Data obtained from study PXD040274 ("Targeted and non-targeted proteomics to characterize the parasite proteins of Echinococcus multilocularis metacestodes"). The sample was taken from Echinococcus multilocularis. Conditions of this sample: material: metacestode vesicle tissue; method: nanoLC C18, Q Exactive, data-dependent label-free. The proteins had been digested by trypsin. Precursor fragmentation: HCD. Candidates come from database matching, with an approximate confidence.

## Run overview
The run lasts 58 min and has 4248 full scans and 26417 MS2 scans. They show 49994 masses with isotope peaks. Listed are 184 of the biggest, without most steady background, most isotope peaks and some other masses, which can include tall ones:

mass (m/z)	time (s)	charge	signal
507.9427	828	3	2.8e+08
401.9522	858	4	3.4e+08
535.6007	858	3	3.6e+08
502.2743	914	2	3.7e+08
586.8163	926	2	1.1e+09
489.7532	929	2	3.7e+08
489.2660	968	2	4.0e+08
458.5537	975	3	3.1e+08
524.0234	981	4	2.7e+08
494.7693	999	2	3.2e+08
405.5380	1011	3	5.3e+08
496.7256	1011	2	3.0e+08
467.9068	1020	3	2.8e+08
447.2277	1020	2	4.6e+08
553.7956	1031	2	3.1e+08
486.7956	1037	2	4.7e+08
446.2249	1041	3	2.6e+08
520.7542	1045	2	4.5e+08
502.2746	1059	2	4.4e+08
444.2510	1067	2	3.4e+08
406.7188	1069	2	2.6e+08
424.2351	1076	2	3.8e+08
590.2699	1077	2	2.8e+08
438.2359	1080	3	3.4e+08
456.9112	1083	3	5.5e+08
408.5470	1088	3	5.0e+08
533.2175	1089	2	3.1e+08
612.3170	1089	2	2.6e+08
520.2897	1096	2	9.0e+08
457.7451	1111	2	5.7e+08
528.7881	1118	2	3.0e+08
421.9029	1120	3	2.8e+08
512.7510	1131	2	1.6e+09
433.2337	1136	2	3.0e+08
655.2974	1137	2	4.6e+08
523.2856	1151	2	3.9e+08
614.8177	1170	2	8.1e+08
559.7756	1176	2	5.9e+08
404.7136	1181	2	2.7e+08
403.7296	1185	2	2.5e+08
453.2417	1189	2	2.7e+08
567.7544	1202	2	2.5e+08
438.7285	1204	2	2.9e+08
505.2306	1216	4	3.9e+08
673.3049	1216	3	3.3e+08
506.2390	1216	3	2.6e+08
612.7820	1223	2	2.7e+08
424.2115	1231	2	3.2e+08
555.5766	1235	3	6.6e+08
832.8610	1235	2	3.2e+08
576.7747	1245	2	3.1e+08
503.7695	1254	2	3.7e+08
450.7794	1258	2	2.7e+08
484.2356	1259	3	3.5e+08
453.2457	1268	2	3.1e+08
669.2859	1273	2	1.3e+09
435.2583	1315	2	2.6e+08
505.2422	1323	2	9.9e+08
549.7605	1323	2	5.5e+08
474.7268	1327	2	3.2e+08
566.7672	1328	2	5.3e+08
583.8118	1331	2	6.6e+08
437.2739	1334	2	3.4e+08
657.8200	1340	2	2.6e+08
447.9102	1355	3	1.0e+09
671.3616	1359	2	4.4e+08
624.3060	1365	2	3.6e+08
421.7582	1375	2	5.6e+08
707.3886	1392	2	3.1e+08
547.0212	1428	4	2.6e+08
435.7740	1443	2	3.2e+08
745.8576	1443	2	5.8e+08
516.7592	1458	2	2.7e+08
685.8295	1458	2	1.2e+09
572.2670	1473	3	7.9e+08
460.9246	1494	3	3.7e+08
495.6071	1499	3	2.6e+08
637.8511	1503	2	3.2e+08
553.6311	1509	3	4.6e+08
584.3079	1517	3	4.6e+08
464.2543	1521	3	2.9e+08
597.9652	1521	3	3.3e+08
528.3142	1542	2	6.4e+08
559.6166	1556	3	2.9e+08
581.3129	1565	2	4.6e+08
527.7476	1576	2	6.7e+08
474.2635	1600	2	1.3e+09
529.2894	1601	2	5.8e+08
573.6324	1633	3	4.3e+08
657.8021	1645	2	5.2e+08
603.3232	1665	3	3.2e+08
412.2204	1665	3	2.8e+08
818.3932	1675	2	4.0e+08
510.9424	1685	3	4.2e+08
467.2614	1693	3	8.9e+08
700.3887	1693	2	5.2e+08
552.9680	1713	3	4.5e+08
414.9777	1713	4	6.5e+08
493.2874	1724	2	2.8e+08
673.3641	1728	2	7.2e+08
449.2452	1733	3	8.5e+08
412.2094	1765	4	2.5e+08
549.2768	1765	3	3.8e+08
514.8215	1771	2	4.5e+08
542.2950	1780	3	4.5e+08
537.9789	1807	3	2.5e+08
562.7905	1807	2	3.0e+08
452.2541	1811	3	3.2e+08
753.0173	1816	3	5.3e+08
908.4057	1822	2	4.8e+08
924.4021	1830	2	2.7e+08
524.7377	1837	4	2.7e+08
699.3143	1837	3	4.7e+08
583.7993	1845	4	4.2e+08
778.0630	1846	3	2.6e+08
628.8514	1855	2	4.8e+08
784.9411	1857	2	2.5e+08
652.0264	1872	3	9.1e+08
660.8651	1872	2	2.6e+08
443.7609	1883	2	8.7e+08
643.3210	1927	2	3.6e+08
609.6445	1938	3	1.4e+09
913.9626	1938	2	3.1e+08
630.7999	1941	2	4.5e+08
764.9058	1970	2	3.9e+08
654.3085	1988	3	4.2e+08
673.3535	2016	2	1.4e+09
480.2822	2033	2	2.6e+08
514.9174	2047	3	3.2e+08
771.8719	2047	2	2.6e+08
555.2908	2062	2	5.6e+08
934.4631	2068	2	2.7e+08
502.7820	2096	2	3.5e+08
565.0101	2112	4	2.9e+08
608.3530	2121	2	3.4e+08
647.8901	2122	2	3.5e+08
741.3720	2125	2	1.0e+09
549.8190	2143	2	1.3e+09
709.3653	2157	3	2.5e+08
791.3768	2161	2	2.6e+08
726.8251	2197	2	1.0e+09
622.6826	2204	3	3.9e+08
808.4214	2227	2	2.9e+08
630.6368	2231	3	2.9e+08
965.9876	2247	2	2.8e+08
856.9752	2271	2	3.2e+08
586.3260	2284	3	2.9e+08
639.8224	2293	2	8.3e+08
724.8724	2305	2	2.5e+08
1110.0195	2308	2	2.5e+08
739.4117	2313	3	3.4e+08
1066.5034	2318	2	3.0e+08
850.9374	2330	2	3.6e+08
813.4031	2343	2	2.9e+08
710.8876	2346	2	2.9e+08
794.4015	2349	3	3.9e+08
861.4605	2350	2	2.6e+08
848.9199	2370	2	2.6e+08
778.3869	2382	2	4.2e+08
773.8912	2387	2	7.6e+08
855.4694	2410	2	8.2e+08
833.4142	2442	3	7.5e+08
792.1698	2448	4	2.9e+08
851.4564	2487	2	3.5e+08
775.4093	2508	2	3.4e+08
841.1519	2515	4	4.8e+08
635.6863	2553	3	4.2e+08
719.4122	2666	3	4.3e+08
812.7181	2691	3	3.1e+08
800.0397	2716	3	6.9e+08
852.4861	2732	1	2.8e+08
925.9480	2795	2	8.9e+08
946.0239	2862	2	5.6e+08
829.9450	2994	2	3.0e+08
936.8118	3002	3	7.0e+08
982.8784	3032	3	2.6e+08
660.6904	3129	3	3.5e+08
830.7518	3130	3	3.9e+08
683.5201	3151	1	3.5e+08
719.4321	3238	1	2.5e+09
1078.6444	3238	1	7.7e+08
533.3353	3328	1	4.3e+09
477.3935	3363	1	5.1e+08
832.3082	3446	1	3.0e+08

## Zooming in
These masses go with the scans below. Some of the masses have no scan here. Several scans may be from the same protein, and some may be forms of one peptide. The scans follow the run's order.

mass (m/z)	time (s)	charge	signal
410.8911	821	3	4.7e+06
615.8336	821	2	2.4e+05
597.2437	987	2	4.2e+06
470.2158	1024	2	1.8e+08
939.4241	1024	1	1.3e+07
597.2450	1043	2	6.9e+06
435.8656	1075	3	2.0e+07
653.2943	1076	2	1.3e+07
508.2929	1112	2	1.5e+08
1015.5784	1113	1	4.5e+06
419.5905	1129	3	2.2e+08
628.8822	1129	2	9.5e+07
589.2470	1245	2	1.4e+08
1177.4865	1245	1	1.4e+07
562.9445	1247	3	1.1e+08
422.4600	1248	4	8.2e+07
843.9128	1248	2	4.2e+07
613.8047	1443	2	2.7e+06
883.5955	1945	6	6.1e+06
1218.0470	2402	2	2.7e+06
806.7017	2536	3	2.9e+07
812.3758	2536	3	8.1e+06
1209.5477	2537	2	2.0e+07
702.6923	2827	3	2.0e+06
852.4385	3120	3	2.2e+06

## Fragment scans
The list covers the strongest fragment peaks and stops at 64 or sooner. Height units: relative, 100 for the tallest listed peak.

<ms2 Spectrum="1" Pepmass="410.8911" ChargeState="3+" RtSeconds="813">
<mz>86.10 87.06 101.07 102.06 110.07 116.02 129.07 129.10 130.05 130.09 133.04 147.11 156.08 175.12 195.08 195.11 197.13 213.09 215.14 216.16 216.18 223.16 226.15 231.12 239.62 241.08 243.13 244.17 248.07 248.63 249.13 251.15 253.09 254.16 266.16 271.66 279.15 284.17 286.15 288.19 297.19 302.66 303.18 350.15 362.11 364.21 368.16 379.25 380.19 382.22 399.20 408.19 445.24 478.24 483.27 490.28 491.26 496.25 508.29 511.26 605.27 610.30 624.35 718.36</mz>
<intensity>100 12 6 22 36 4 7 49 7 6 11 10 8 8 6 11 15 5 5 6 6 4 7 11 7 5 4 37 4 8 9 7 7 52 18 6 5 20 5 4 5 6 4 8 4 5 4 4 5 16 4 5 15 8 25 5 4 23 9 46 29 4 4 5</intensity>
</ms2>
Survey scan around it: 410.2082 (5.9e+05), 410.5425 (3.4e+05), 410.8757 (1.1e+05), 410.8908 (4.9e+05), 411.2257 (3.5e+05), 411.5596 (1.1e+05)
Possible identities:
  KHLEINPDHK (0.99)
Fragment assignments: {"Imm-L/I": 86.10, "Imm-N": 87.06, "Imm-E": 102.06, "Imm-H": 110.07, "y1-H2O": 129.10, "y1-NH3": 130.09, "y1": 147.11, "y4-H2O++": 239.62, "y4++": 248.63, "b2-NH3": 249.13, "b2": 266.16, "y2": 284.17, "int PDH": 350.15, "b3": 379.25, "int HLE": 380.19, "y3": 399.20, "y4-H2O": 478.24, "b4-H2O": 490.28, "b4-NH3": 491.26, "y4": 496.25, "b4": 508.29, "y5": 610.30}
Likely co-fragmented peptide: RPQEIC[+57.0215]SNPK, 3+, precursor 410.21. Ions: y2 244.17, b2 254.16, b3 382.22, y4 445.24, b4 511.26, y5 605.27, b5 624.35, y6 718.36

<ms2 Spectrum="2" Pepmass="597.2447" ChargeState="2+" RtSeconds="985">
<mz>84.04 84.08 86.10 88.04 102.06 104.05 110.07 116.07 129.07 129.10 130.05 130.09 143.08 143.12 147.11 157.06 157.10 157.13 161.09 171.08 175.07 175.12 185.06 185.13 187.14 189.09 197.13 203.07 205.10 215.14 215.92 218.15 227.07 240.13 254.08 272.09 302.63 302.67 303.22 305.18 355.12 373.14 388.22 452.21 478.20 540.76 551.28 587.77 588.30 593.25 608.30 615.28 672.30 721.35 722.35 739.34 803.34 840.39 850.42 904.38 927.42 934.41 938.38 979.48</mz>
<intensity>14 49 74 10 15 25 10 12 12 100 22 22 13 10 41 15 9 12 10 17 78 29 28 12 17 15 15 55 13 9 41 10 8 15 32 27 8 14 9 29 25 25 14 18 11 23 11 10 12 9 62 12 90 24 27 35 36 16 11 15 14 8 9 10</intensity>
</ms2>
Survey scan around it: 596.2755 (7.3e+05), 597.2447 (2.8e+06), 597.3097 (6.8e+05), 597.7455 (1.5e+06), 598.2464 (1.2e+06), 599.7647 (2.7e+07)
Possible identities:
  DSSTMGYM[+15.9949]SAK (0.99)
Fragment assignments: {"Imm-K-NH3": 84.08, "a1": 88.04, "Imm-M": 104.05, "y1-H2O": 129.10, "y1-NH3": 130.09, "y1": 147.11, "a2": 175.07, "b2-H2O": 185.06, "b2": 203.07, "y2": 218.15, "b3-H2O": 272.09, "y3": 305.18, "b4-H2O": 373.14, "y4-CH4SO": 388.22, "y4": 452.21, "y5-CH4SO": 551.28, "y6-CH4SO": 608.30, "y5": 615.28, "y6": 672.30, "y7-CH4SO": 739.34, "y7": 803.34, "y8-CH4SO": 840.39, "y8": 904.38, "y9-CH4SO": 927.42}

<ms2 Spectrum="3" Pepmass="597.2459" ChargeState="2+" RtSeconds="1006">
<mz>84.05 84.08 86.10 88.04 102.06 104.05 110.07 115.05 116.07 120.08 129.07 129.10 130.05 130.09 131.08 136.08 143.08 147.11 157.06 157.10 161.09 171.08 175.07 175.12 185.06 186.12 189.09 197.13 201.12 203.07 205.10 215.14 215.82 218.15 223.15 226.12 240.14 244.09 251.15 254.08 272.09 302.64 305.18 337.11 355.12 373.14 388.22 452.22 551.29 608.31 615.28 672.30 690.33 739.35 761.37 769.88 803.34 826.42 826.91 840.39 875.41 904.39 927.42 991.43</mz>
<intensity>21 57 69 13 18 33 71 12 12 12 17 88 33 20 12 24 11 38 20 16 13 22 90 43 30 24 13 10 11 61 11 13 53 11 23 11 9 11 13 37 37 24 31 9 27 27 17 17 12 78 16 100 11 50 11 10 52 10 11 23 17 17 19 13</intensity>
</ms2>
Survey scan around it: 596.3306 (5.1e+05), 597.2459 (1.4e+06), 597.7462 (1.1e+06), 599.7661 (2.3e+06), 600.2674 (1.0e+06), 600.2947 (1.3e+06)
The same precursor as scan 2 and at about the same time. The peaks in common include scan 2's y1, y2, y3, y4, y5, y6, y7 and y8.
Possible identities:
  DSSTMGYM[+15.9949]SAK (0.99)
Fragment assignments: {"Imm-K-NH3": 84.08, "a1": 88.04, "Imm-M": 104.05, "y1-H2O": 129.10, "y1-NH3": 130.09, "Imm-Y": 136.08, "y1": 147.11, "a2": 175.07, "b2-H2O": 185.06, "y2-NH3": 201.12, "b2": 203.07, "y2": 218.15, "b3-H2O": 272.09, "y3": 305.18, "b4-H2O": 373.14, "y4-CH4SO": 388.22, "y4": 452.22, "y6-CH4SO": 608.31, "y5": 615.28, "y6": 672.30, "y7-CH4SO": 739.35, "y7": 803.34, "y8-CH4SO": 840.39, "y8": 904.39, "y9-CH4SO": 927.42, "y9": 991.43}

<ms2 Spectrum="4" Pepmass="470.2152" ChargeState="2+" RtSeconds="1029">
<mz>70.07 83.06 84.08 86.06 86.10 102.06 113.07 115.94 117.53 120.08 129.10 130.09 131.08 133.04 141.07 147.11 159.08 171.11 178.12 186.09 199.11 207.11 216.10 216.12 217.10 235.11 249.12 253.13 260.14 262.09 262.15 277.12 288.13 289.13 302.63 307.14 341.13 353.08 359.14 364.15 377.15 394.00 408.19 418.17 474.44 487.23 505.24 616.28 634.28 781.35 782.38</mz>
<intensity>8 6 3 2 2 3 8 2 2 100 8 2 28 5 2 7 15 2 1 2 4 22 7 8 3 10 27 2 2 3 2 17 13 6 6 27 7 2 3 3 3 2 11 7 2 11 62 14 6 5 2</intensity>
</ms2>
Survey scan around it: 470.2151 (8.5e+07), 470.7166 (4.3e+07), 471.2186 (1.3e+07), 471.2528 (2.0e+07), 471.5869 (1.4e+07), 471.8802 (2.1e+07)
Possible identities:
  ASFEPTC[+57.0215]K (0.99)
Fragment assignments: {"Imm-P": 70.07, "Imm-K-NH3": 84.08, "Imm-E": 102.06, "Imm-F": 120.08, "y1-H2O": 129.10, "y1-NH3": 130.09, "a2": 131.08, "Imm-C(cam)": 133.04, "b2-H2O": 141.07, "y1": 147.11, "b2": 159.08, "int PT-CO": 171.11, "int PT": 199.11, "int SF-CO": 207.11, "int SF-H2O": 217.10, "int SF": 235.11, "int FE-CO": 249.12, "y4++": 253.13, "int TC[+57.0215]": 262.09, "int FE": 277.12, "b3-H2O": 288.13, "y2-H2O": 289.13, "y2": 307.14, "int PTC[+57.0215]-H2O": 341.13, "int PTC[+57.0215]": 359.14, "int SFE": 364.15, "y3": 408.19, "y4-H2O": 487.23, "y4": 505.24, "y5-H2O": 616.28, "y5": 634.28, "y6": 781.35}

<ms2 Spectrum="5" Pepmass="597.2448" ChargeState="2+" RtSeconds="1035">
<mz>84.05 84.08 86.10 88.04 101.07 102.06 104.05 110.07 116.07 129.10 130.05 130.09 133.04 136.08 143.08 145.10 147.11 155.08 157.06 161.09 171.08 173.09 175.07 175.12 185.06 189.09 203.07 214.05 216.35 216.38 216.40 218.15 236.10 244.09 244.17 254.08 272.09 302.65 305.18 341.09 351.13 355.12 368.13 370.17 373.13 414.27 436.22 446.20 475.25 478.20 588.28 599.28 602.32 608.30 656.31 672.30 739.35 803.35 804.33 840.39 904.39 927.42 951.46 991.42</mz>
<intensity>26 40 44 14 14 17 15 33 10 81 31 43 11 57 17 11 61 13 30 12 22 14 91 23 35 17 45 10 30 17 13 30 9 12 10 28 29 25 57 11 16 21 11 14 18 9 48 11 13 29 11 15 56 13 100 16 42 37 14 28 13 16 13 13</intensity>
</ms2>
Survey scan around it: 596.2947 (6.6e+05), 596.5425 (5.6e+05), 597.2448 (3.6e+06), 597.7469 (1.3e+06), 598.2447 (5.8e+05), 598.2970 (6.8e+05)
The same precursor as scan 2. A modification may sit on another residue here, which would move the fragments between the two sites. Recurring here: that scan's b2, y1, y2, y3, y7 and y8.
Possible identities:
  DSSTM[+15.9949]GYMSAK (0.99)
Fragment assignments: {"Imm-K-NH3": 84.08, "a1": 88.04, "Imm-M": 104.05, "y1-H2O": 129.10, "y1-NH3": 130.09, "Imm-Y": 136.08, "y1": 147.11, "int ST-CO": 161.09, "int ST-H2O": 171.08, "a2": 175.07, "b2-H2O": 185.06, "int ST": 189.09, "b2": 203.07, "y2": 218.15, "b3-H2O": 272.09, "y3": 305.18, "int M[+15.9949]GY": 368.13, "b4-H2O": 373.13, "y4": 436.22, "y5": 599.28, "y6": 656.31, "y7-CH4SO": 739.35, "y7": 803.35, "y8-CH4SO": 840.39, "y8": 904.39, "y9-CH4SO": 927.42, "y9": 991.42}

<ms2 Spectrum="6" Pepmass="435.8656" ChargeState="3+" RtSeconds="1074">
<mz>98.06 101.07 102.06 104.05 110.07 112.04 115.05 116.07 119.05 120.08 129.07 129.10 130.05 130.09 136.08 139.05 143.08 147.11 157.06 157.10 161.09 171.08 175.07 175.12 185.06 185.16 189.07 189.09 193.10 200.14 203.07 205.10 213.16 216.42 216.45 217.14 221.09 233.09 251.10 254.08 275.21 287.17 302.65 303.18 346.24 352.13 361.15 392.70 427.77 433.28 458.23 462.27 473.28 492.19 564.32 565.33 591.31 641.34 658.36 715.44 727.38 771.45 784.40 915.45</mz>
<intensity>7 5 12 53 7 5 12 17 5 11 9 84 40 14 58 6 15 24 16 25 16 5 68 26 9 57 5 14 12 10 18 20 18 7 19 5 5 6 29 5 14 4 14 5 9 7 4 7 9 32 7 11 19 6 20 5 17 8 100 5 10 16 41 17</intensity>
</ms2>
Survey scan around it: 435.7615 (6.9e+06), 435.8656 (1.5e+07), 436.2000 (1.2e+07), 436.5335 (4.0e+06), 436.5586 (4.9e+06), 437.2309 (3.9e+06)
Compared with scan 3, the neutral mass is about 112.10 Da heavier. Shared peaks include that scan's b2 and y1. Shifted by that mass: scan 3's y4 to 564.32 (y5 here), y5 to 727.38 (y6 here), y6 to 784.40 (y7 here), y7 to 915.45 (y8 here).
Possible identities:
  DSSTMGYMSAKK (0.99)
Fragment assignments: {"Imm-M": 104.05, "y1-H2O": 129.10, "y1-NH3": 130.09, "Imm-Y": 136.08, "y1": 147.11, "a2": 175.07, "b2-H2O": 185.06, "b2": 203.07, "y4++": 217.14, "y2": 275.21, "int SAK": 287.17, "y3": 346.24, "int MGY": 352.13, "y7++": 392.70, "y4": 433.28, "y8++": 458.23, "y5": 564.32, "y6": 727.38, "y7": 784.40, "y8": 915.45}

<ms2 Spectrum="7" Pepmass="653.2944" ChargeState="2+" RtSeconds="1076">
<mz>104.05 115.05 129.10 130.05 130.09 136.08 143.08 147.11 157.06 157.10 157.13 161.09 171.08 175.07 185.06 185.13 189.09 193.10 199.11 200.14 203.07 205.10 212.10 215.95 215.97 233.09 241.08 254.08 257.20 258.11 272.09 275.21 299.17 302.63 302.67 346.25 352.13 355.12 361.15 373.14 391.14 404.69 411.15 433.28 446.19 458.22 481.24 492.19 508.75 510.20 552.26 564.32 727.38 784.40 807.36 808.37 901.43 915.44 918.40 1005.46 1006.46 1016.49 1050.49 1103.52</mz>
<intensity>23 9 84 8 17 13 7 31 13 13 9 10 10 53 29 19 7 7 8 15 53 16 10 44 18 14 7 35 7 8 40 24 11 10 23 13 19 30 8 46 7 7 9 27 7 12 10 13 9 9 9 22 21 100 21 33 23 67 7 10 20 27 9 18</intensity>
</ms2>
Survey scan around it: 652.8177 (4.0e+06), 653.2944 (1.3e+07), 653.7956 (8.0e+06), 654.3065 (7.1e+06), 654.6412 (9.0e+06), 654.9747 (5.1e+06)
The same neutral mass as scan 6, in a different charge state and at about the same time. The peaks in common include that scan's y2, y3, y4, y5, y6, y7, y8 and y8++.
Possible identities:
  DSSTMGYMSAKK (0.99)
Fragment assignments: {"Imm-M": 104.05, "y1-H2O": 129.10, "y1-NH3": 130.09, "Imm-Y": 136.08, "y1": 147.11, "int ST-CO": 161.09, "int ST-H2O": 171.08, "a2": 175.07, "b2-H2O": 185.06, "int ST": 189.09, "int AK": 200.14, "b2": 203.07, "int TM-CO": 205.10, "int TM": 233.09, "b3-H2O": 272.09, "y2": 275.21, "y3": 346.25, "int MGY": 352.13, "b4-H2O": 373.14, "b4": 391.14, "y4": 433.28, "y8++": 458.22, "y9++": 508.75, "y10++": 552.26, "y5": 564.32, "y6": 727.38, "y7": 784.40, "y8": 915.44, "y9": 1016.49, "y10": 1103.52}

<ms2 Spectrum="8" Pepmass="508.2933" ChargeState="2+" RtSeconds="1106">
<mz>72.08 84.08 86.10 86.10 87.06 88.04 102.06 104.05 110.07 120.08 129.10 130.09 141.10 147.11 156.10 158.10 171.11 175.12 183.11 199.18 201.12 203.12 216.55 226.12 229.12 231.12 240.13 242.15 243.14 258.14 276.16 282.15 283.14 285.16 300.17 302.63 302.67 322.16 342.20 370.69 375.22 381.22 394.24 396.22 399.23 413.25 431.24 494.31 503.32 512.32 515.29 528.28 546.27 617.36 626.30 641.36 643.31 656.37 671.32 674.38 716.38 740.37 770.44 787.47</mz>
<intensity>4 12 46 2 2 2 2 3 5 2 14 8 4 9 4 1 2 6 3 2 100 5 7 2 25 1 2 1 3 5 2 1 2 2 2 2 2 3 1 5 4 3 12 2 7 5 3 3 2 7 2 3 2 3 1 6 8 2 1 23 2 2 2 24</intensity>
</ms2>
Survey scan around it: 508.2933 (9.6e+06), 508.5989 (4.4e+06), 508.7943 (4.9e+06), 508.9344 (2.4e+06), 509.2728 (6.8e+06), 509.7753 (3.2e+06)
Possible identities:
  DILGNKVEK (0.99)
Fragment assignments: {"Imm-V": 72.08, "Imm-K-NH3": 84.08, "Imm-L/I": 86.10, "Imm-N": 87.06, "a1": 88.04, "Imm-E": 102.06, "y1-H2O": 129.10, "y1-NH3": 130.09, "y1": 147.11, "int LG": 171.11, "a2": 201.12, "b2": 229.12, "int NK": 243.14, "y2-H2O": 258.14, "y2": 276.16, "int LGN": 285.16, "int GNK": 300.17, "b3": 342.20, "y3": 375.22, "y7++": 394.24, "int GNKV": 399.23, "int LGNK": 413.25, "y4": 503.32, "y5": 617.36, "b6": 641.36, "y6-H2O": 656.37, "y6": 674.38, "y7-NH3": 770.44, "y7": 787.47}

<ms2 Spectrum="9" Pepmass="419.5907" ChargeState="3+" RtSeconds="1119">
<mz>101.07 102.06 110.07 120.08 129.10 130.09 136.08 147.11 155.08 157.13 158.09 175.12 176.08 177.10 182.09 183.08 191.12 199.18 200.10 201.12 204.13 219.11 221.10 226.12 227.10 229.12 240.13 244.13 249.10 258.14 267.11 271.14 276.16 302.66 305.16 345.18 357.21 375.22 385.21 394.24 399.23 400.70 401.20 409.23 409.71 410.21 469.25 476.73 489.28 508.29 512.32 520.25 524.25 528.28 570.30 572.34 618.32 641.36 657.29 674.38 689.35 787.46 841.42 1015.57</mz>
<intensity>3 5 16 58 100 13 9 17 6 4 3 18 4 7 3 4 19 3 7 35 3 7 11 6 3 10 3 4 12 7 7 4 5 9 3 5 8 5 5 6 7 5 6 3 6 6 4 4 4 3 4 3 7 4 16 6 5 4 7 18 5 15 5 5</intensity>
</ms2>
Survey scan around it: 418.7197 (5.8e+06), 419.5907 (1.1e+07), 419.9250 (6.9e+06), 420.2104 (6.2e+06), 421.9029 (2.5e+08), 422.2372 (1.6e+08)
Against scan 8, this peptide measures about 241.18 Da heavier. Shared peaks include that scan's y1, y2, y3, y6, y7 and y7++.
Possible identities:
  IKDILGNKVEK (0.99)
Fragment assignments: {"Imm-E": 102.06, "y1-H2O": 129.10, "y1-NH3": 130.09, "y1": 147.11, "y2-H2O": 258.14, "y2": 276.16, "b3": 357.21, "y3": 375.22, "y7++": 394.24, "y9++": 508.29, "y10++": 572.34, "y6": 674.38, "y7": 787.46, "y9": 1015.57}

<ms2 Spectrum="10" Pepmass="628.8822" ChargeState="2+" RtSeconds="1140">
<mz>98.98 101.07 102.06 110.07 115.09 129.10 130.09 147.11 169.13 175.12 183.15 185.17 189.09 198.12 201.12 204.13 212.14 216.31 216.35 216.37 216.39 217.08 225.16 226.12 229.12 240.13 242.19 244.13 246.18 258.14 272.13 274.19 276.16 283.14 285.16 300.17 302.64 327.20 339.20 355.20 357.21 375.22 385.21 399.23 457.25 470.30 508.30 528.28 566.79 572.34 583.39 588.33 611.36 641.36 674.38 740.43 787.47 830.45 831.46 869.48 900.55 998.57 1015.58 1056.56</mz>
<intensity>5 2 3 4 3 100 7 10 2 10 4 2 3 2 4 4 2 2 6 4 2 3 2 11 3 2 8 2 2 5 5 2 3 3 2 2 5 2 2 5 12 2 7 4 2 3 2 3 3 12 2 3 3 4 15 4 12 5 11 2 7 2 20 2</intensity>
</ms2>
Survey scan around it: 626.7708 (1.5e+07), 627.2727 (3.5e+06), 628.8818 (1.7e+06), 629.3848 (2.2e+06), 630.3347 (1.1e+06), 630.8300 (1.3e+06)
Same neutral mass as scan 9, in a different charge state and at about the same time. Recurring here: that scan's y1, y2, y3, y6, y7, y9, y9++ and y10++.
Possible identities:
  IKDILGNKVEK (0.99)
Fragment assignments: {"Imm-E": 102.06, "y1-H2O": 129.10, "y1-NH3": 130.09, "y1": 147.11, "b2-NH3": 225.16, "b2": 242.19, "y2-H2O": 258.14, "y2": 276.16, "int LGN": 285.16, "int GNK": 300.17, "b3-H2O": 339.20, "b3": 357.21, "y3": 375.22, "int GNKV": 399.23, "b4": 470.30, "y9++": 508.30, "y10++": 572.34, "b5": 583.39, "y6": 674.38, "y7": 787.47, "y8": 900.55, "y9": 1015.58}

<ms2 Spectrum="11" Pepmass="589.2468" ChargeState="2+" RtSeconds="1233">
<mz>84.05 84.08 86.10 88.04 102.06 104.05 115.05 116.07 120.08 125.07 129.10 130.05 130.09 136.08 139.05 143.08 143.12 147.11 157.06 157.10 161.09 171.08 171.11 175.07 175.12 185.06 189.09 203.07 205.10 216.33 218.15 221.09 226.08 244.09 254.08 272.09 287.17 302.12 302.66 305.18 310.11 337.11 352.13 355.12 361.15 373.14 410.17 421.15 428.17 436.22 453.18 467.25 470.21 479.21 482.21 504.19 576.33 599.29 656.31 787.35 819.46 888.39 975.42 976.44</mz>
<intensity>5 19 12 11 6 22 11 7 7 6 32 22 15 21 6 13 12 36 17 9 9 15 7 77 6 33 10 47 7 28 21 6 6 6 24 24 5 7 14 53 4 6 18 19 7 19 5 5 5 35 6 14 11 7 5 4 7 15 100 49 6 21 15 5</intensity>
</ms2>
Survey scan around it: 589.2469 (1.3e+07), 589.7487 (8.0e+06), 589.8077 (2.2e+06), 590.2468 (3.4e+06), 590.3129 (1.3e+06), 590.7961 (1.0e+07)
Relative to scan 2, the neutral mass is about 16.00 Da lighter. Shared peaks include scan 2's b2, y1, y2 and y3. Moved by the same mass: scan 2's y4 to 436.22, y5 to 599.29, y6 to 656.31, y7 to 787.35, y8 to 888.39.
Possible identities:
  DSSTMGYMSAK (0.99)
Fragment assignments: {"Imm-K-NH3": 84.08, "a1": 88.04, "Imm-M": 104.05, "y1-H2O": 129.10, "y1-NH3": 130.09, "Imm-Y": 136.08, "y1": 147.11, "int ST-CO": 161.09, "int ST-H2O": 171.08, "a2": 175.07, "b2-H2O": 185.06, "int ST": 189.09, "b2": 203.07, "y2": 218.15, "int GY": 221.09, "b3-H2O": 272.09, "y3-H2O": 287.17, "y3": 305.18, "int MGY": 352.13, "b4-H2O": 373.14, "y4": 436.22, "int TMGY": 453.18, "y9-H2O++": 479.21, "y5": 599.29, "y6": 656.31, "y7": 787.35, "y8": 888.39}

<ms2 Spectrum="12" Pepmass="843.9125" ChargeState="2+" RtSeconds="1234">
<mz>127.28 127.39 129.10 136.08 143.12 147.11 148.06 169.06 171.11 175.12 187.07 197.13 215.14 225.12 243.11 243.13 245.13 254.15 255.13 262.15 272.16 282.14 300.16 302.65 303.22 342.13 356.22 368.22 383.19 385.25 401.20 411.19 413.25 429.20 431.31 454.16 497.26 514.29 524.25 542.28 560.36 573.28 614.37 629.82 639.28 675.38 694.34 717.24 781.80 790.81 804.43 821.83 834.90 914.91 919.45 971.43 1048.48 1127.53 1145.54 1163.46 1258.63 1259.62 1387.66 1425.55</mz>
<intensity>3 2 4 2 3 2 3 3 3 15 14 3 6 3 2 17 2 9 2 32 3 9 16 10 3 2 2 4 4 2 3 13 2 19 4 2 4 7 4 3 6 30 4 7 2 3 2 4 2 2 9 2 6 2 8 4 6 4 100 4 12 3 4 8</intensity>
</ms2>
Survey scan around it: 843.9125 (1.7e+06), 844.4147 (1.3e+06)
Possible identities:
  EGLELPEDEDEKKR (0.99)
Fragment assignments: {"int GL-CO": 143.12, "b2-H2O": 169.06, "int GL": 171.11, "y1": 175.12, "b2": 187.07, "int LE-CO": 215.14, "int LE-H2O": 225.12, "int LE": 243.13, "a3": 272.16, "b3-H2O": 282.14, "b3": 300.16, "y2": 303.22, "int PED": 342.13, "int LEL": 356.22, "a4": 401.20, "b4-H2O": 411.19, "b4": 429.20, "y3": 431.31, "a5": 514.29, "b5": 542.28, "y4": 560.36, "y9++": 573.28, "y10++": 629.82, "y5": 675.38, "y11++": 694.34, "y6": 804.43, "prec-H2O++": 834.90, "y7": 919.45, "y8": 1048.48, "y9-H2O": 1127.53, "y9": 1145.54, "y10": 1258.63, "y11": 1387.66}

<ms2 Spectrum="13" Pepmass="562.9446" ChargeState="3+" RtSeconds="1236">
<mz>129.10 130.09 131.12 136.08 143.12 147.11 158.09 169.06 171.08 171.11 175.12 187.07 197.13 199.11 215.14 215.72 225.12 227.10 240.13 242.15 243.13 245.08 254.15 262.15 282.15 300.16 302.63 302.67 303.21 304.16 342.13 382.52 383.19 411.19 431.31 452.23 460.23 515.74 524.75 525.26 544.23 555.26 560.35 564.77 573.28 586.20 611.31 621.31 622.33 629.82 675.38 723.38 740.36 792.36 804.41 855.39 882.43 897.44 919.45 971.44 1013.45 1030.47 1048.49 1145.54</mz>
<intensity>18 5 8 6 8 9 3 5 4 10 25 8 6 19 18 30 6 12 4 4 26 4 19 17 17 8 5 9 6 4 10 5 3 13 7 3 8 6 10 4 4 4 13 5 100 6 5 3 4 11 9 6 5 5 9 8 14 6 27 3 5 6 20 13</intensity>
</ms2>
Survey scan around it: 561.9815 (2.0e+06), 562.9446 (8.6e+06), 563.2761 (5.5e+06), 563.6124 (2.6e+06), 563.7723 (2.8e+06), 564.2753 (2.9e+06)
Same neutral mass as scan 12, in a different charge state and at about the same time. Recurring here: that scan's y4, y5, y6, y7, y8, y9, y9++ and y10++.
Possible identities:
  EGLELPEDEDEKKR (0.99)
Fragment assignments: {"y1-NH3": 158.09, "b2-H2O": 169.06, "y1": 175.12, "b2": 187.07, "int PE-CO": 199.11, "int LE-CO": 215.14, "int LE-H2O": 225.12, "int PE": 227.10, "int LE": 243.13, "int ED": 245.08, "b3-H2O": 282.15, "b3": 300.16, "y2": 303.21, "int PED": 342.13, "b4-H2O": 411.19, "y3": 431.31, "y7++": 460.23, "y8-H2O++": 515.74, "y8++": 524.75, "y4": 560.35, "y9-NH3++": 564.77, "y9++": 573.28, "int PEDED": 586.20, "y10-NH3++": 621.31, "y10++": 629.82, "y5": 675.38, "y6": 804.41, "y7": 919.45, "y8-H2O": 1030.47, "y8": 1048.49, "y9": 1145.54}
Likely co-fragmented peptide: LGTDESTFTR, 2+, precursor 563.77. Ions: b2 171.11, y5 611.31, y6 740.36, y7 855.39, y9 1013.45

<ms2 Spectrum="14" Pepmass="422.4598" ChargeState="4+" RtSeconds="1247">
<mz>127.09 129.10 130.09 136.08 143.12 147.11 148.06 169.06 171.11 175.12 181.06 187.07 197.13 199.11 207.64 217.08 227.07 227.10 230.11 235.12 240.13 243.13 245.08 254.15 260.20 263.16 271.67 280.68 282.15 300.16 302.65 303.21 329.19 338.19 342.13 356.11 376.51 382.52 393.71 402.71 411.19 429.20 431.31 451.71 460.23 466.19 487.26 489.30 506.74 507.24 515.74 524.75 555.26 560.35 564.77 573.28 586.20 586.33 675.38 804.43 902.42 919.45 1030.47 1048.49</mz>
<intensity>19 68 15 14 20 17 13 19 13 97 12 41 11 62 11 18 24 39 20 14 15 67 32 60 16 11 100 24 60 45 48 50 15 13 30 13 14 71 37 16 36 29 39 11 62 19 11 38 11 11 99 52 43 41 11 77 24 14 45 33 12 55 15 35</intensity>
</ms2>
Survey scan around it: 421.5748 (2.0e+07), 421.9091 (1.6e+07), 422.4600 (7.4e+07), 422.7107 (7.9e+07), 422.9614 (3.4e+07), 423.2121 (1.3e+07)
Same neutral mass as scan 12, at another charge and at about the same time. Recurring here: that scan's y2, y3, y4, y5, y6, y7, y8 and y9++.
Possible identities:
  EGLELPEDEDEKKR (0.99)
Fragment assignments: {"int GL-CO": 143.12, "b2-H2O": 169.06, "int GL": 171.11, "y1": 175.12, "b2": 187.07, "int PE-CO": 199.11, "y3-NH3++": 207.64, "int ED-CO": 217.08, "int ED-H2O": 227.07, "int PE": 227.10, "int LE": 243.13, "int ED": 245.08, "y4-H2O++": 271.67, "y4++": 280.68, "b3-H2O": 282.15, "b3": 300.16, "y2": 303.21, "y5-H2O++": 329.19, "y5++": 338.19, "int PED": 342.13, "y9+++": 382.52, "y6-H2O++": 393.71, "y6++": 402.71, "b4-H2O": 411.19, "b4": 429.20, "y3": 431.31, "y7-NH3++": 451.71, "y7++": 460.23, "y8-H2O++": 515.74, "y8++": 524.75, "y4": 560.35, "y9++": 573.28, "int PEDED": 586.20, "y5": 675.38, "y6": 804.43, "y7-NH3": 902.42, "y7": 919.45, "y8-H2O": 1030.47, "y8": 1048.49}

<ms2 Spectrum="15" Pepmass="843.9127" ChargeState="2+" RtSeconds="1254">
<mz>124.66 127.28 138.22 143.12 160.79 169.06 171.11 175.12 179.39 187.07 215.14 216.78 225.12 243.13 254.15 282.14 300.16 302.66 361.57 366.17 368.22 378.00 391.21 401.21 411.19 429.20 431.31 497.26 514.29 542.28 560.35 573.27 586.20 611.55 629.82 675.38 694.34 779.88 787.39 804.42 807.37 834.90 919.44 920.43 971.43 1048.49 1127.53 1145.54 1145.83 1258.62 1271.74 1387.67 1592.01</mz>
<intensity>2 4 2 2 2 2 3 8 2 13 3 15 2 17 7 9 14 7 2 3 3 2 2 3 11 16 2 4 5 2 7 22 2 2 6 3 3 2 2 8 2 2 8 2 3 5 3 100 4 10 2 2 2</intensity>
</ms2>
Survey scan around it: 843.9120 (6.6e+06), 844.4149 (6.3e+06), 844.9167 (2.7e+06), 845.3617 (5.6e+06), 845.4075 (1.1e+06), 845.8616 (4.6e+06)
The same precursor as scan 12 and at about the same time. The peaks in common include scan 12's y7, y8, y9, y9++, y10, y10++, y11 and y11++.
Possible identities:
  EGLELPEDEDEKKR (0.99)
Fragment assignments: {"int GL-CO": 143.12, "b2-H2O": 169.06, "int GL": 171.11, "y1": 175.12, "b2": 187.07, "int LE-CO": 215.14, "int LE-H2O": 225.12, "int LE": 243.13, "b3-H2O": 282.14, "b3": 300.16, "b4-H2O": 411.19, "b4": 429.20, "y3": 431.31, "a5": 514.29, "b5": 542.28, "y4": 560.35, "y9++": 573.27, "int PEDED": 586.20, "y10++": 629.82, "y5": 675.38, "y11++": 694.34, "y6-NH3": 787.39, "y6": 804.42, "prec-H2O++": 834.90, "y7": 919.44, "y8": 1048.49, "y9-H2O": 1127.53, "y9": 1145.54, "y10": 1258.62, "y11": 1387.67}

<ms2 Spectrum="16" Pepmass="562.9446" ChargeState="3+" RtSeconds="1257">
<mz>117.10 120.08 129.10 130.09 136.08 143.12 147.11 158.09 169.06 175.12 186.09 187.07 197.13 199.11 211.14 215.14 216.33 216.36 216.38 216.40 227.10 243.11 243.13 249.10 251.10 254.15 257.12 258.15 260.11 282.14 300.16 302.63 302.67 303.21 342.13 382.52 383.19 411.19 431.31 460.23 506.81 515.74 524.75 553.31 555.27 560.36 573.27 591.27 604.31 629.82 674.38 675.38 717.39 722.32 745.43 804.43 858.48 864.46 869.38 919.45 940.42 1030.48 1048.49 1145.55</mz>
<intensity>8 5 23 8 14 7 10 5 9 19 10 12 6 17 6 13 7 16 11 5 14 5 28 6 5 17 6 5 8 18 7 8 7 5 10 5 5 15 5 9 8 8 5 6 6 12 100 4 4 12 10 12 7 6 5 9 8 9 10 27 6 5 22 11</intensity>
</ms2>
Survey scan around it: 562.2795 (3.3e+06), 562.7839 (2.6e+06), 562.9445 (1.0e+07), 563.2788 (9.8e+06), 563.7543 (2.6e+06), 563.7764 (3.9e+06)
Same precursor as scan 13 and at about the same time. The peaks in common include scan 13's y6, y7, y7++, y8, y8++, y9, y9++ and y10++.
Possible identities:
  EGLELPEDEDEKKR (0.99)
Fragment assignments: {"y1-NH3": 158.09, "b2-H2O": 169.06, "y1": 175.12, "b2": 187.07, "int PE-CO": 199.11, "int LP": 211.14, "int LE-CO": 215.14, "int PE": 227.10, "int LE": 243.13, "int EK": 258.15, "b3-H2O": 282.14, "b3": 300.16, "y2": 303.21, "int PED": 342.13, "b4-H2O": 411.19, "y3": 431.31, "y7++": 460.23, "y8-H2O++": 515.74, "y8++": 524.75, "y4": 560.36, "y9++": 573.27, "y10++": 629.82, "y5": 675.38, "y6": 804.43, "y7": 919.45, "y8-H2O": 1030.48, "y8": 1048.49, "y9": 1145.55}
Likely co-fragmented peptide: NAAFMEAESR, 2+, precursor 563.25. Ions: b2 186.09, b3 257.12, y5 591.27, y6 722.32, y7 869.38, y8 940.42

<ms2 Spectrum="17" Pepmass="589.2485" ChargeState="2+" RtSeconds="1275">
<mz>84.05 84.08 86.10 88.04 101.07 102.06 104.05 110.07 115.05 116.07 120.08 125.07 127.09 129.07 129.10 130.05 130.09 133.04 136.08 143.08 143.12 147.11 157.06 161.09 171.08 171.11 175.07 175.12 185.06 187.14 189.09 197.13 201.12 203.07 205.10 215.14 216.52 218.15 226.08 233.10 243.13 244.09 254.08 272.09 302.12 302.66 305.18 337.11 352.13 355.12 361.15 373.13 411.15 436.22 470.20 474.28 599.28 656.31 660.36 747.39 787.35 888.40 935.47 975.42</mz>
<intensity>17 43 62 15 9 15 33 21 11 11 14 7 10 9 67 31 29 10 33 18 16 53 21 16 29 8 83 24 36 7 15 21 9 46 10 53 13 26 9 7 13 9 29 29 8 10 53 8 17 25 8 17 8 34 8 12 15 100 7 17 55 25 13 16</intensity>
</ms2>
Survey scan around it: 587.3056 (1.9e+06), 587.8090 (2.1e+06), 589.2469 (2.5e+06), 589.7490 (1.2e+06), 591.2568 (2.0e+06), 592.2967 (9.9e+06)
The same precursor as scan 11. Shared peaks include that scan's y1, y2, y3, y4, y5, y6, y7 and y8.
Possible identities:
  DSSTMGYMSAK (0.99)
Fragment assignments: {"Imm-K-NH3": 84.08, "a1": 88.04, "Imm-M": 104.05, "y1-H2O": 129.10, "y1-NH3": 130.09, "Imm-Y": 136.08, "y1": 147.11, "int ST-CO": 161.09, "int ST-H2O": 171.08, "a2": 175.07, "b2-H2O": 185.06, "int ST": 189.09, "y2-NH3": 201.12, "b2": 203.07, "int TM-CO": 205.10, "y2": 218.15, "int TM": 233.10, "b3-H2O": 272.09, "y3": 305.18, "int MGY": 352.13, "b4-H2O": 373.13, "y4": 436.22, "y5": 599.28, "y6": 656.31, "y7": 787.35, "y8": 888.40, "y9": 975.42}

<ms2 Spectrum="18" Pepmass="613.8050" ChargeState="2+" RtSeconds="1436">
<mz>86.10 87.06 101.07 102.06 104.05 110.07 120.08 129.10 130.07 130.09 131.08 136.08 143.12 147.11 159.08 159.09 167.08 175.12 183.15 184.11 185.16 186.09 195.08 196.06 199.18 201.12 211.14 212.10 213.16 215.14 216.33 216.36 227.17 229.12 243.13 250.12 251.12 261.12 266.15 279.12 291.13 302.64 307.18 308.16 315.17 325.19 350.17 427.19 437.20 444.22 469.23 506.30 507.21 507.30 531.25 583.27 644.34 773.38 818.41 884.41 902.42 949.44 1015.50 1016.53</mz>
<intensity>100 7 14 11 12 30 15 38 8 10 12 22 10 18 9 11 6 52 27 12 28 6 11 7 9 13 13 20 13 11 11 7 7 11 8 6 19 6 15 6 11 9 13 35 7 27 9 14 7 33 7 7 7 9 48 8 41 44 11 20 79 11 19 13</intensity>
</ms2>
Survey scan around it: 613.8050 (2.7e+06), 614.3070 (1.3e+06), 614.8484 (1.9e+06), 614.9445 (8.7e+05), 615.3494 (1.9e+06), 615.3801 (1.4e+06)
Possible identities:
  NPIEEISPGDR (0.99)
Fragment assignments: {"Imm-L/I": 86.10, "a1": 87.06, "Imm-E": 102.06, "y1": 175.12, "int PI-CO": 183.15, "a2": 184.11, "b2-NH3": 195.08, "int IS": 201.12, "int PI": 211.14, "b2": 212.10, "int IE-CO": 215.14, "int IE": 243.13, "b3-H2O": 307.18, "b3-NH3": 308.16, "b3": 325.19, "y4-NH3": 427.19, "b4-NH3": 437.20, "y4": 444.22, "int PIEE": 469.23, "y5": 531.25, "b5": 583.27, "y6": 644.34, "y7": 773.38, "y8-H2O": 884.41, "y8": 902.42, "y9": 1015.50}

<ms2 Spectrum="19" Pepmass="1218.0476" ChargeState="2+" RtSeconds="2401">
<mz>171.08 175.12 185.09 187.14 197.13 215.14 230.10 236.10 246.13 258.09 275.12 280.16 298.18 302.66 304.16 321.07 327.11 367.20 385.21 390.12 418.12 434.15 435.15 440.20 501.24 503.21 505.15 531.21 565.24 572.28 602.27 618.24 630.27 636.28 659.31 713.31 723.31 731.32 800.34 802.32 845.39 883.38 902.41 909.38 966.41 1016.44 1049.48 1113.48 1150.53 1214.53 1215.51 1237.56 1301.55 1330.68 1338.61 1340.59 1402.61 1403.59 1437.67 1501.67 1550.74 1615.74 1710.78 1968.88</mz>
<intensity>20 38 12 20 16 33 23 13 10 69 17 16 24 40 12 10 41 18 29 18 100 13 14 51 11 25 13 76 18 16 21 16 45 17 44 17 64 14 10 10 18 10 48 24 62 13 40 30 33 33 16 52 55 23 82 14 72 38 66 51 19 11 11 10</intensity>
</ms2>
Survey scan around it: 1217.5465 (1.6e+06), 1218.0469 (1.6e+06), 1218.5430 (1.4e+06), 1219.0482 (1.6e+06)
Possible identities:
  LTTSPC[+57.0215]C[+57.0215]IVTSTFGWSANM[+15.9949]ER isolated at M+1 (0.99)
Fragment assignments: {"y1": 175.12, "a2": 187.14, "b2-H2O": 197.13, "b2": 215.14, "b3-H2O": 298.18, "y2": 304.16, "b4-H2O": 385.21, "int PC[+57.0215]C[+57.0215]": 418.12, "int C[+57.0215]C[+57.0215]I": 434.15, "y4-CH4SO": 501.24, "int SPC[+57.0215]C[+57.0215]": 505.15, "int PC[+57.0215]C[+57.0215]I": 531.21, "y4": 565.24, "y5-CH4SO": 572.28, "int PC[+57.0215]C[+57.0215]IV": 630.27, "y5": 636.28, "y6-CH4SO": 659.31, "y6": 723.31, "int PC[+57.0215]C[+57.0215]IVT": 731.32, "b7-H2O": 802.32, "y7-CH4SO": 845.39, "y8-CH4SO": 902.41, "y7": 909.38, "y8": 966.41, "y17++": 1016.44, "y9-CH4SO": 1049.48, "y9": 1113.48, "y10-CH4SO": 1150.53, "y10": 1214.53, "y11-CH4SO": 1237.56, "y11": 1301.55, "y12-CH4SO": 1338.61, "y12": 1402.61, "y13-CH4SO": 1437.67, "y13": 1501.67, "y15-CH4SO": 1710.78}

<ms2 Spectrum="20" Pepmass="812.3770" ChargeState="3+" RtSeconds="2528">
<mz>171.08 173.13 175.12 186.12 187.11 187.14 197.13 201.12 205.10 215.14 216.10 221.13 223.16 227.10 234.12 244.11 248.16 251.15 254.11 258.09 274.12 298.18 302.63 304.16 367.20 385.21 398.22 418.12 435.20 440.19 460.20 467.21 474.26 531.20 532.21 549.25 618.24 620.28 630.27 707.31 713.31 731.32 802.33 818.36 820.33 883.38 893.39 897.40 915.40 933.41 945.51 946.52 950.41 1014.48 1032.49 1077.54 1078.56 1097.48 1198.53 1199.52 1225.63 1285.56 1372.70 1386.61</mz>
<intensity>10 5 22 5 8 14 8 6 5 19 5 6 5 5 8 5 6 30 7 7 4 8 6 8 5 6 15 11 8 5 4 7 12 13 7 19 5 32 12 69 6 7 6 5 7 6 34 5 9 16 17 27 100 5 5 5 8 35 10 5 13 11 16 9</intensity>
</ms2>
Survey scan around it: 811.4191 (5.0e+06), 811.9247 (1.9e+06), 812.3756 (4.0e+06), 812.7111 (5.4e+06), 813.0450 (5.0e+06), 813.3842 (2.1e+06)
Possible identities:
  LTTSP[+15.9949]C[+57.0215]C[+57.0215]IVTSTFGWSANMER isolated at M+1 (0.80)
Fragment assignments: {"int VT-CO": 173.13, "y1": 175.12, "a2": 187.14, "b2-H2O": 197.13, "int VT": 201.12, "int FG": 205.10, "b2": 215.14, "int GW": 244.11, "int C[+57.0215]I": 274.12, "b3-H2O": 298.18, "y2": 304.16, "b4-H2O": 385.21, "y3": 435.20, "y4": 549.25, "y5": 620.28, "y6": 707.31, "y7": 893.39, "y8": 950.41, "y9": 1097.48, "y10": 1198.53, "y11": 1285.56, "y12": 1386.61}

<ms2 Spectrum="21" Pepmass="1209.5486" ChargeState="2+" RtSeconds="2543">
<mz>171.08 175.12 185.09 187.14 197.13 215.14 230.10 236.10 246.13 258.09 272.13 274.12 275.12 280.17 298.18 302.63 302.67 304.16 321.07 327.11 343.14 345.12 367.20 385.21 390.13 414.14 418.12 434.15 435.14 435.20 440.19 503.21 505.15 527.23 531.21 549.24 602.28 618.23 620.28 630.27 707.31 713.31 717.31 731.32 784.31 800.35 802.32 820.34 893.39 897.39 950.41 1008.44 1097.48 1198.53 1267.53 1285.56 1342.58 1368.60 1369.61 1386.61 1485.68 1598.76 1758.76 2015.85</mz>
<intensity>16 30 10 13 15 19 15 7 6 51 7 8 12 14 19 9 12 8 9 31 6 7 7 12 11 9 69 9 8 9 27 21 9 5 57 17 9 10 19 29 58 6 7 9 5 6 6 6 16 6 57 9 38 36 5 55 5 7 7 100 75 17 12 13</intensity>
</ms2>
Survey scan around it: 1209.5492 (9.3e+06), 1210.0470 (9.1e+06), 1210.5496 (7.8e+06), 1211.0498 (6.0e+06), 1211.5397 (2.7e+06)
Possible identities:
  LTTSPC[+57.0215]C[+57.0215]IVTSTFGWSANMER (0.99)
Fragment assignments: {"y1": 175.12, "int SP": 185.09, "a2": 187.14, "b2-H2O": 197.13, "b2": 215.14, "int PC[+57.0215]-CO": 230.10, "int PC[+57.0215]": 258.09, "b3-H2O": 298.18, "y2": 304.16, "int C[+57.0215]C[+57.0215]": 321.07, "int SPC[+57.0215]-H2O": 327.11, "int SPC[+57.0215]": 345.12, "b4-H2O": 385.21, "int PC[+57.0215]C[+57.0215]": 418.12, "int C[+57.0215]C[+57.0215]I": 434.15, "y3": 435.20, "int SPC[+57.0215]C[+57.0215]": 505.15, "int PC[+57.0215]C[+57.0215]I": 531.21, "y4": 549.24, "y5-H2O": 602.28, "y5": 620.28, "int PC[+57.0215]C[+57.0215]IV": 630.27, "y6": 707.31, "int PC[+57.0215]C[+57.0215]IVT": 731.32, "b7-H2O": 802.32, "b7": 820.34, "y7": 893.39, "y8": 950.41, "y17++": 1008.44, "y9": 1097.48, "y10": 1198.53, "y11": 1285.56, "y12-H2O": 1368.60, "y12-H2O 13C": 1369.61, "y12": 1386.61, "y13": 1485.68, "y14": 1598.76}

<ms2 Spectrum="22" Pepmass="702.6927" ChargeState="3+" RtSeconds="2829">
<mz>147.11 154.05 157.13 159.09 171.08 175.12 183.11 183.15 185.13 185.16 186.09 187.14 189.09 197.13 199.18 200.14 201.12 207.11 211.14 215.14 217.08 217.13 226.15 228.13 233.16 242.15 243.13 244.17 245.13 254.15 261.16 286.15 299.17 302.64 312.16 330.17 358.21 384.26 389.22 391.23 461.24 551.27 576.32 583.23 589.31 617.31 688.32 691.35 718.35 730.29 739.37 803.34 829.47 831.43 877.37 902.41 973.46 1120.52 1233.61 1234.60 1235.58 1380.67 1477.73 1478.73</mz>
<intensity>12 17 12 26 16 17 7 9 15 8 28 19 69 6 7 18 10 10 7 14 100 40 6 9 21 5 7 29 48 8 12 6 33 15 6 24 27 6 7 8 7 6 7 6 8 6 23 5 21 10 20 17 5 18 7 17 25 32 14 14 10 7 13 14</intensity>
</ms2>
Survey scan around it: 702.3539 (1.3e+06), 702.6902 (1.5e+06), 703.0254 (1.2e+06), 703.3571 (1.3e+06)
Possible identities:
  SELANLPFLFAVDHC[+57.0215]FPK isolated at M+1 (0.98)
Fragment assignments: {"y1": 147.11, "int LA-CO": 157.13, "int LP-CO": 183.15, "int LA": 185.13, "int AN": 186.09, "a2": 189.09, "int NL-CO": 200.14, "int LP": 211.14, "int EL-CO": 215.14, "b2": 217.08, "int PF-CO": 217.13, "y2-H2O": 226.15, "int NL": 228.13, "int FL-CO": 233.16, "int EL": 243.13, "y2": 244.17, "int PF": 245.13, "int FL": 261.16, "int LAN": 299.17, "b3-H2O": 312.16, "b3": 330.17, "int LPF": 358.21, "y3": 391.23, "y4": 551.27, "int PFLFA": 576.32, "y10++": 617.31, "y5": 688.32, "y12++": 739.37, "y6": 803.34, "y7": 902.41, "y8": 973.46, "y9": 1120.52, "y10": 1233.61, "y10 13C": 1234.60, "y11": 1380.67, "y12": 1477.73, "y12 13C": 1478.73}

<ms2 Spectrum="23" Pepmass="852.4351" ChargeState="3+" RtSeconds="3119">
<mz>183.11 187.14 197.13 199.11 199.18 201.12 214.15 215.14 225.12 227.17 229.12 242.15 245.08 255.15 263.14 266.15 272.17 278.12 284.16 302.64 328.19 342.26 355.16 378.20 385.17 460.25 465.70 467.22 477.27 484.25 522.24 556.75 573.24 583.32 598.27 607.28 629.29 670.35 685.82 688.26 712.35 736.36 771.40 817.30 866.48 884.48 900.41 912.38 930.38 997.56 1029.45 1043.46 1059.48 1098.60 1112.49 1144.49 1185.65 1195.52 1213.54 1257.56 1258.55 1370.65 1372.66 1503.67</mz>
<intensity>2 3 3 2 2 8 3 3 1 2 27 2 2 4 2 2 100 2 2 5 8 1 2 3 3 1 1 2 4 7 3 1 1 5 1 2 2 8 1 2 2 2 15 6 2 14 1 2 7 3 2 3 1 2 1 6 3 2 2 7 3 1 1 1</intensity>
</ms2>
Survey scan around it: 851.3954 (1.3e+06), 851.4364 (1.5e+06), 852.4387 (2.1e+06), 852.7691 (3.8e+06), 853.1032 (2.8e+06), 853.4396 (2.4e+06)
Possible identities:
  VEVPTGEGMDELISTILTSVPDPR (0.99)
Fragment assignments: {"int TI-CO": 187.14, "int VP": 197.13, "int PT": 199.11, "int LI-CO": 199.18, "a2": 201.12, "int TI": 215.14, "int LI": 227.17, "b2": 229.12, "int DE": 245.08, "y2-NH3": 255.15, "int SVP-H2O": 266.15, "y2": 272.17, "int SVP": 284.16, "b3": 328.19, "int PTGE": 385.17, "y4-NH3": 467.22, "y4": 484.25, "int PTGEGM": 573.24, "y5": 583.32, "y6": 670.35, "b7": 712.35, "y7": 771.40, "y8-H2O": 866.48, "y8": 884.48, "b9": 900.41, "y9": 997.56, "b11": 1144.49, "y11": 1185.65, "b12": 1257.56, "b13": 1370.65}

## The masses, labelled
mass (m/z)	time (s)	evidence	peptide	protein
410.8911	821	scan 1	KHLEINPDHK	Heat shock protein 90 (A0A087VWA8)
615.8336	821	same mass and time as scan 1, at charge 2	KHLEINPDHK	Heat shock protein 90 (A0A087VWA8)
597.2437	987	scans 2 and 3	DSSTMGYM[+15.9949]SAK	Heat shock protein 90 (A0A087VWA8)
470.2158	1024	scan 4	ASFEPTC[+57.0215]K	Heat shock protein 90 (A0A087VWA8)
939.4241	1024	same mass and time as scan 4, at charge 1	ASFEPTC[+57.0215]K	Heat shock protein 90 (A0A087VWA8)
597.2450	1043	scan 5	DSSTM[+15.9949]GYMSAK	Heat shock protein 90 (A0A087VWA8)
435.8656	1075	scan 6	DSSTMGYMSAKK	Heat shock protein 90 (A0A087VWA8)
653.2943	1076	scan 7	DSSTMGYMSAKK	Heat shock protein 90 (A0A087VWA8)
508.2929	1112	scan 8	DILGNKVEK	Heat shock protein 90 (A0A087VWA8)
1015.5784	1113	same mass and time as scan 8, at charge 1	DILGNKVEK	Heat shock protein 90 (A0A087VWA8)
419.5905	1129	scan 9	IKDILGNKVEK	Heat shock protein 90 (A0A087VWA8)
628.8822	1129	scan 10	IKDILGNKVEK	Heat shock protein 90 (A0A087VWA8)
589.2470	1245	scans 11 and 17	DSSTMGYMSAK	Heat shock protein 90 (A0A087VWA8)
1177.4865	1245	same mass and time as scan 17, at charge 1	DSSTMGYMSAK	Heat shock protein 90 (A0A087VWA8)
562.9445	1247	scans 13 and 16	EGLELPEDEDEKKR	Heat shock protein 90 (A0A087VWA8)
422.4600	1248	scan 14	EGLELPEDEDEKKR	Heat shock protein 90 (A0A087VWA8)
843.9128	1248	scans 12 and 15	EGLELPEDEDEKKR	Heat shock protein 90 (A0A087VWA8)
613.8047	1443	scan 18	NPIEEISPGDR	Selenocysteine specific elongation factor (A0A068Y6H5)
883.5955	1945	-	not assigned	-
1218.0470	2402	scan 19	LTTSPC[+57.0215]C[+57.0215]IVTSTFGWSANM[+15.9949]ER isolated at M+1	Heat shock protein 90 (A0A087VWA8)
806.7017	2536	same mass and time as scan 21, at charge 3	LTTSPC[+57.0215]C[+57.0215]IVTSTFGWSANMER	Heat shock protein 90 (A0A087VWA8)
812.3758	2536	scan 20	LTTSP[+15.9949]C[+57.0215]C[+57.0215]IVTSTFGWSANMER isolated at M+1 (uncertain)	Heat shock protein 90 (A0A087VWA8), if the peptide is right
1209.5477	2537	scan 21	LTTSPC[+57.0215]C[+57.0215]IVTSTFGWSANMER	Heat shock protein 90 (A0A087VWA8)
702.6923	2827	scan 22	SELANLPFLFAVDHC[+57.0215]FPK isolated at M+1	Selenocysteine specific elongation factor (A0A068Y6H5)
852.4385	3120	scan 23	VEVPTGEGMDELISTILTSVPDPR	Selenocysteine specific elongation factor (A0A068Y6H5)

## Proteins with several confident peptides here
- Scans 1, 2, 3, 4, 5, 6, 7, 8, 9, 10, 11, 12, 13, 14, 15, 16, 17, 19 and 21: 8 peptides of Heat shock protein 90 (EmuJ_000008700, A0A087VWA8). These scans cover residues 27-40, 46-53, 55-65, 72-92 and 101-121 of its 214 residues. Scan 20 may belong here too.
- Scans 18, 22 and 23: 3 peptides of Selenocysteine specific elongation factor (EmuJ_000516300, A0A068Y6H5). These scans cover residues 173-196, 200-217 and 258-268 of its 561 residues.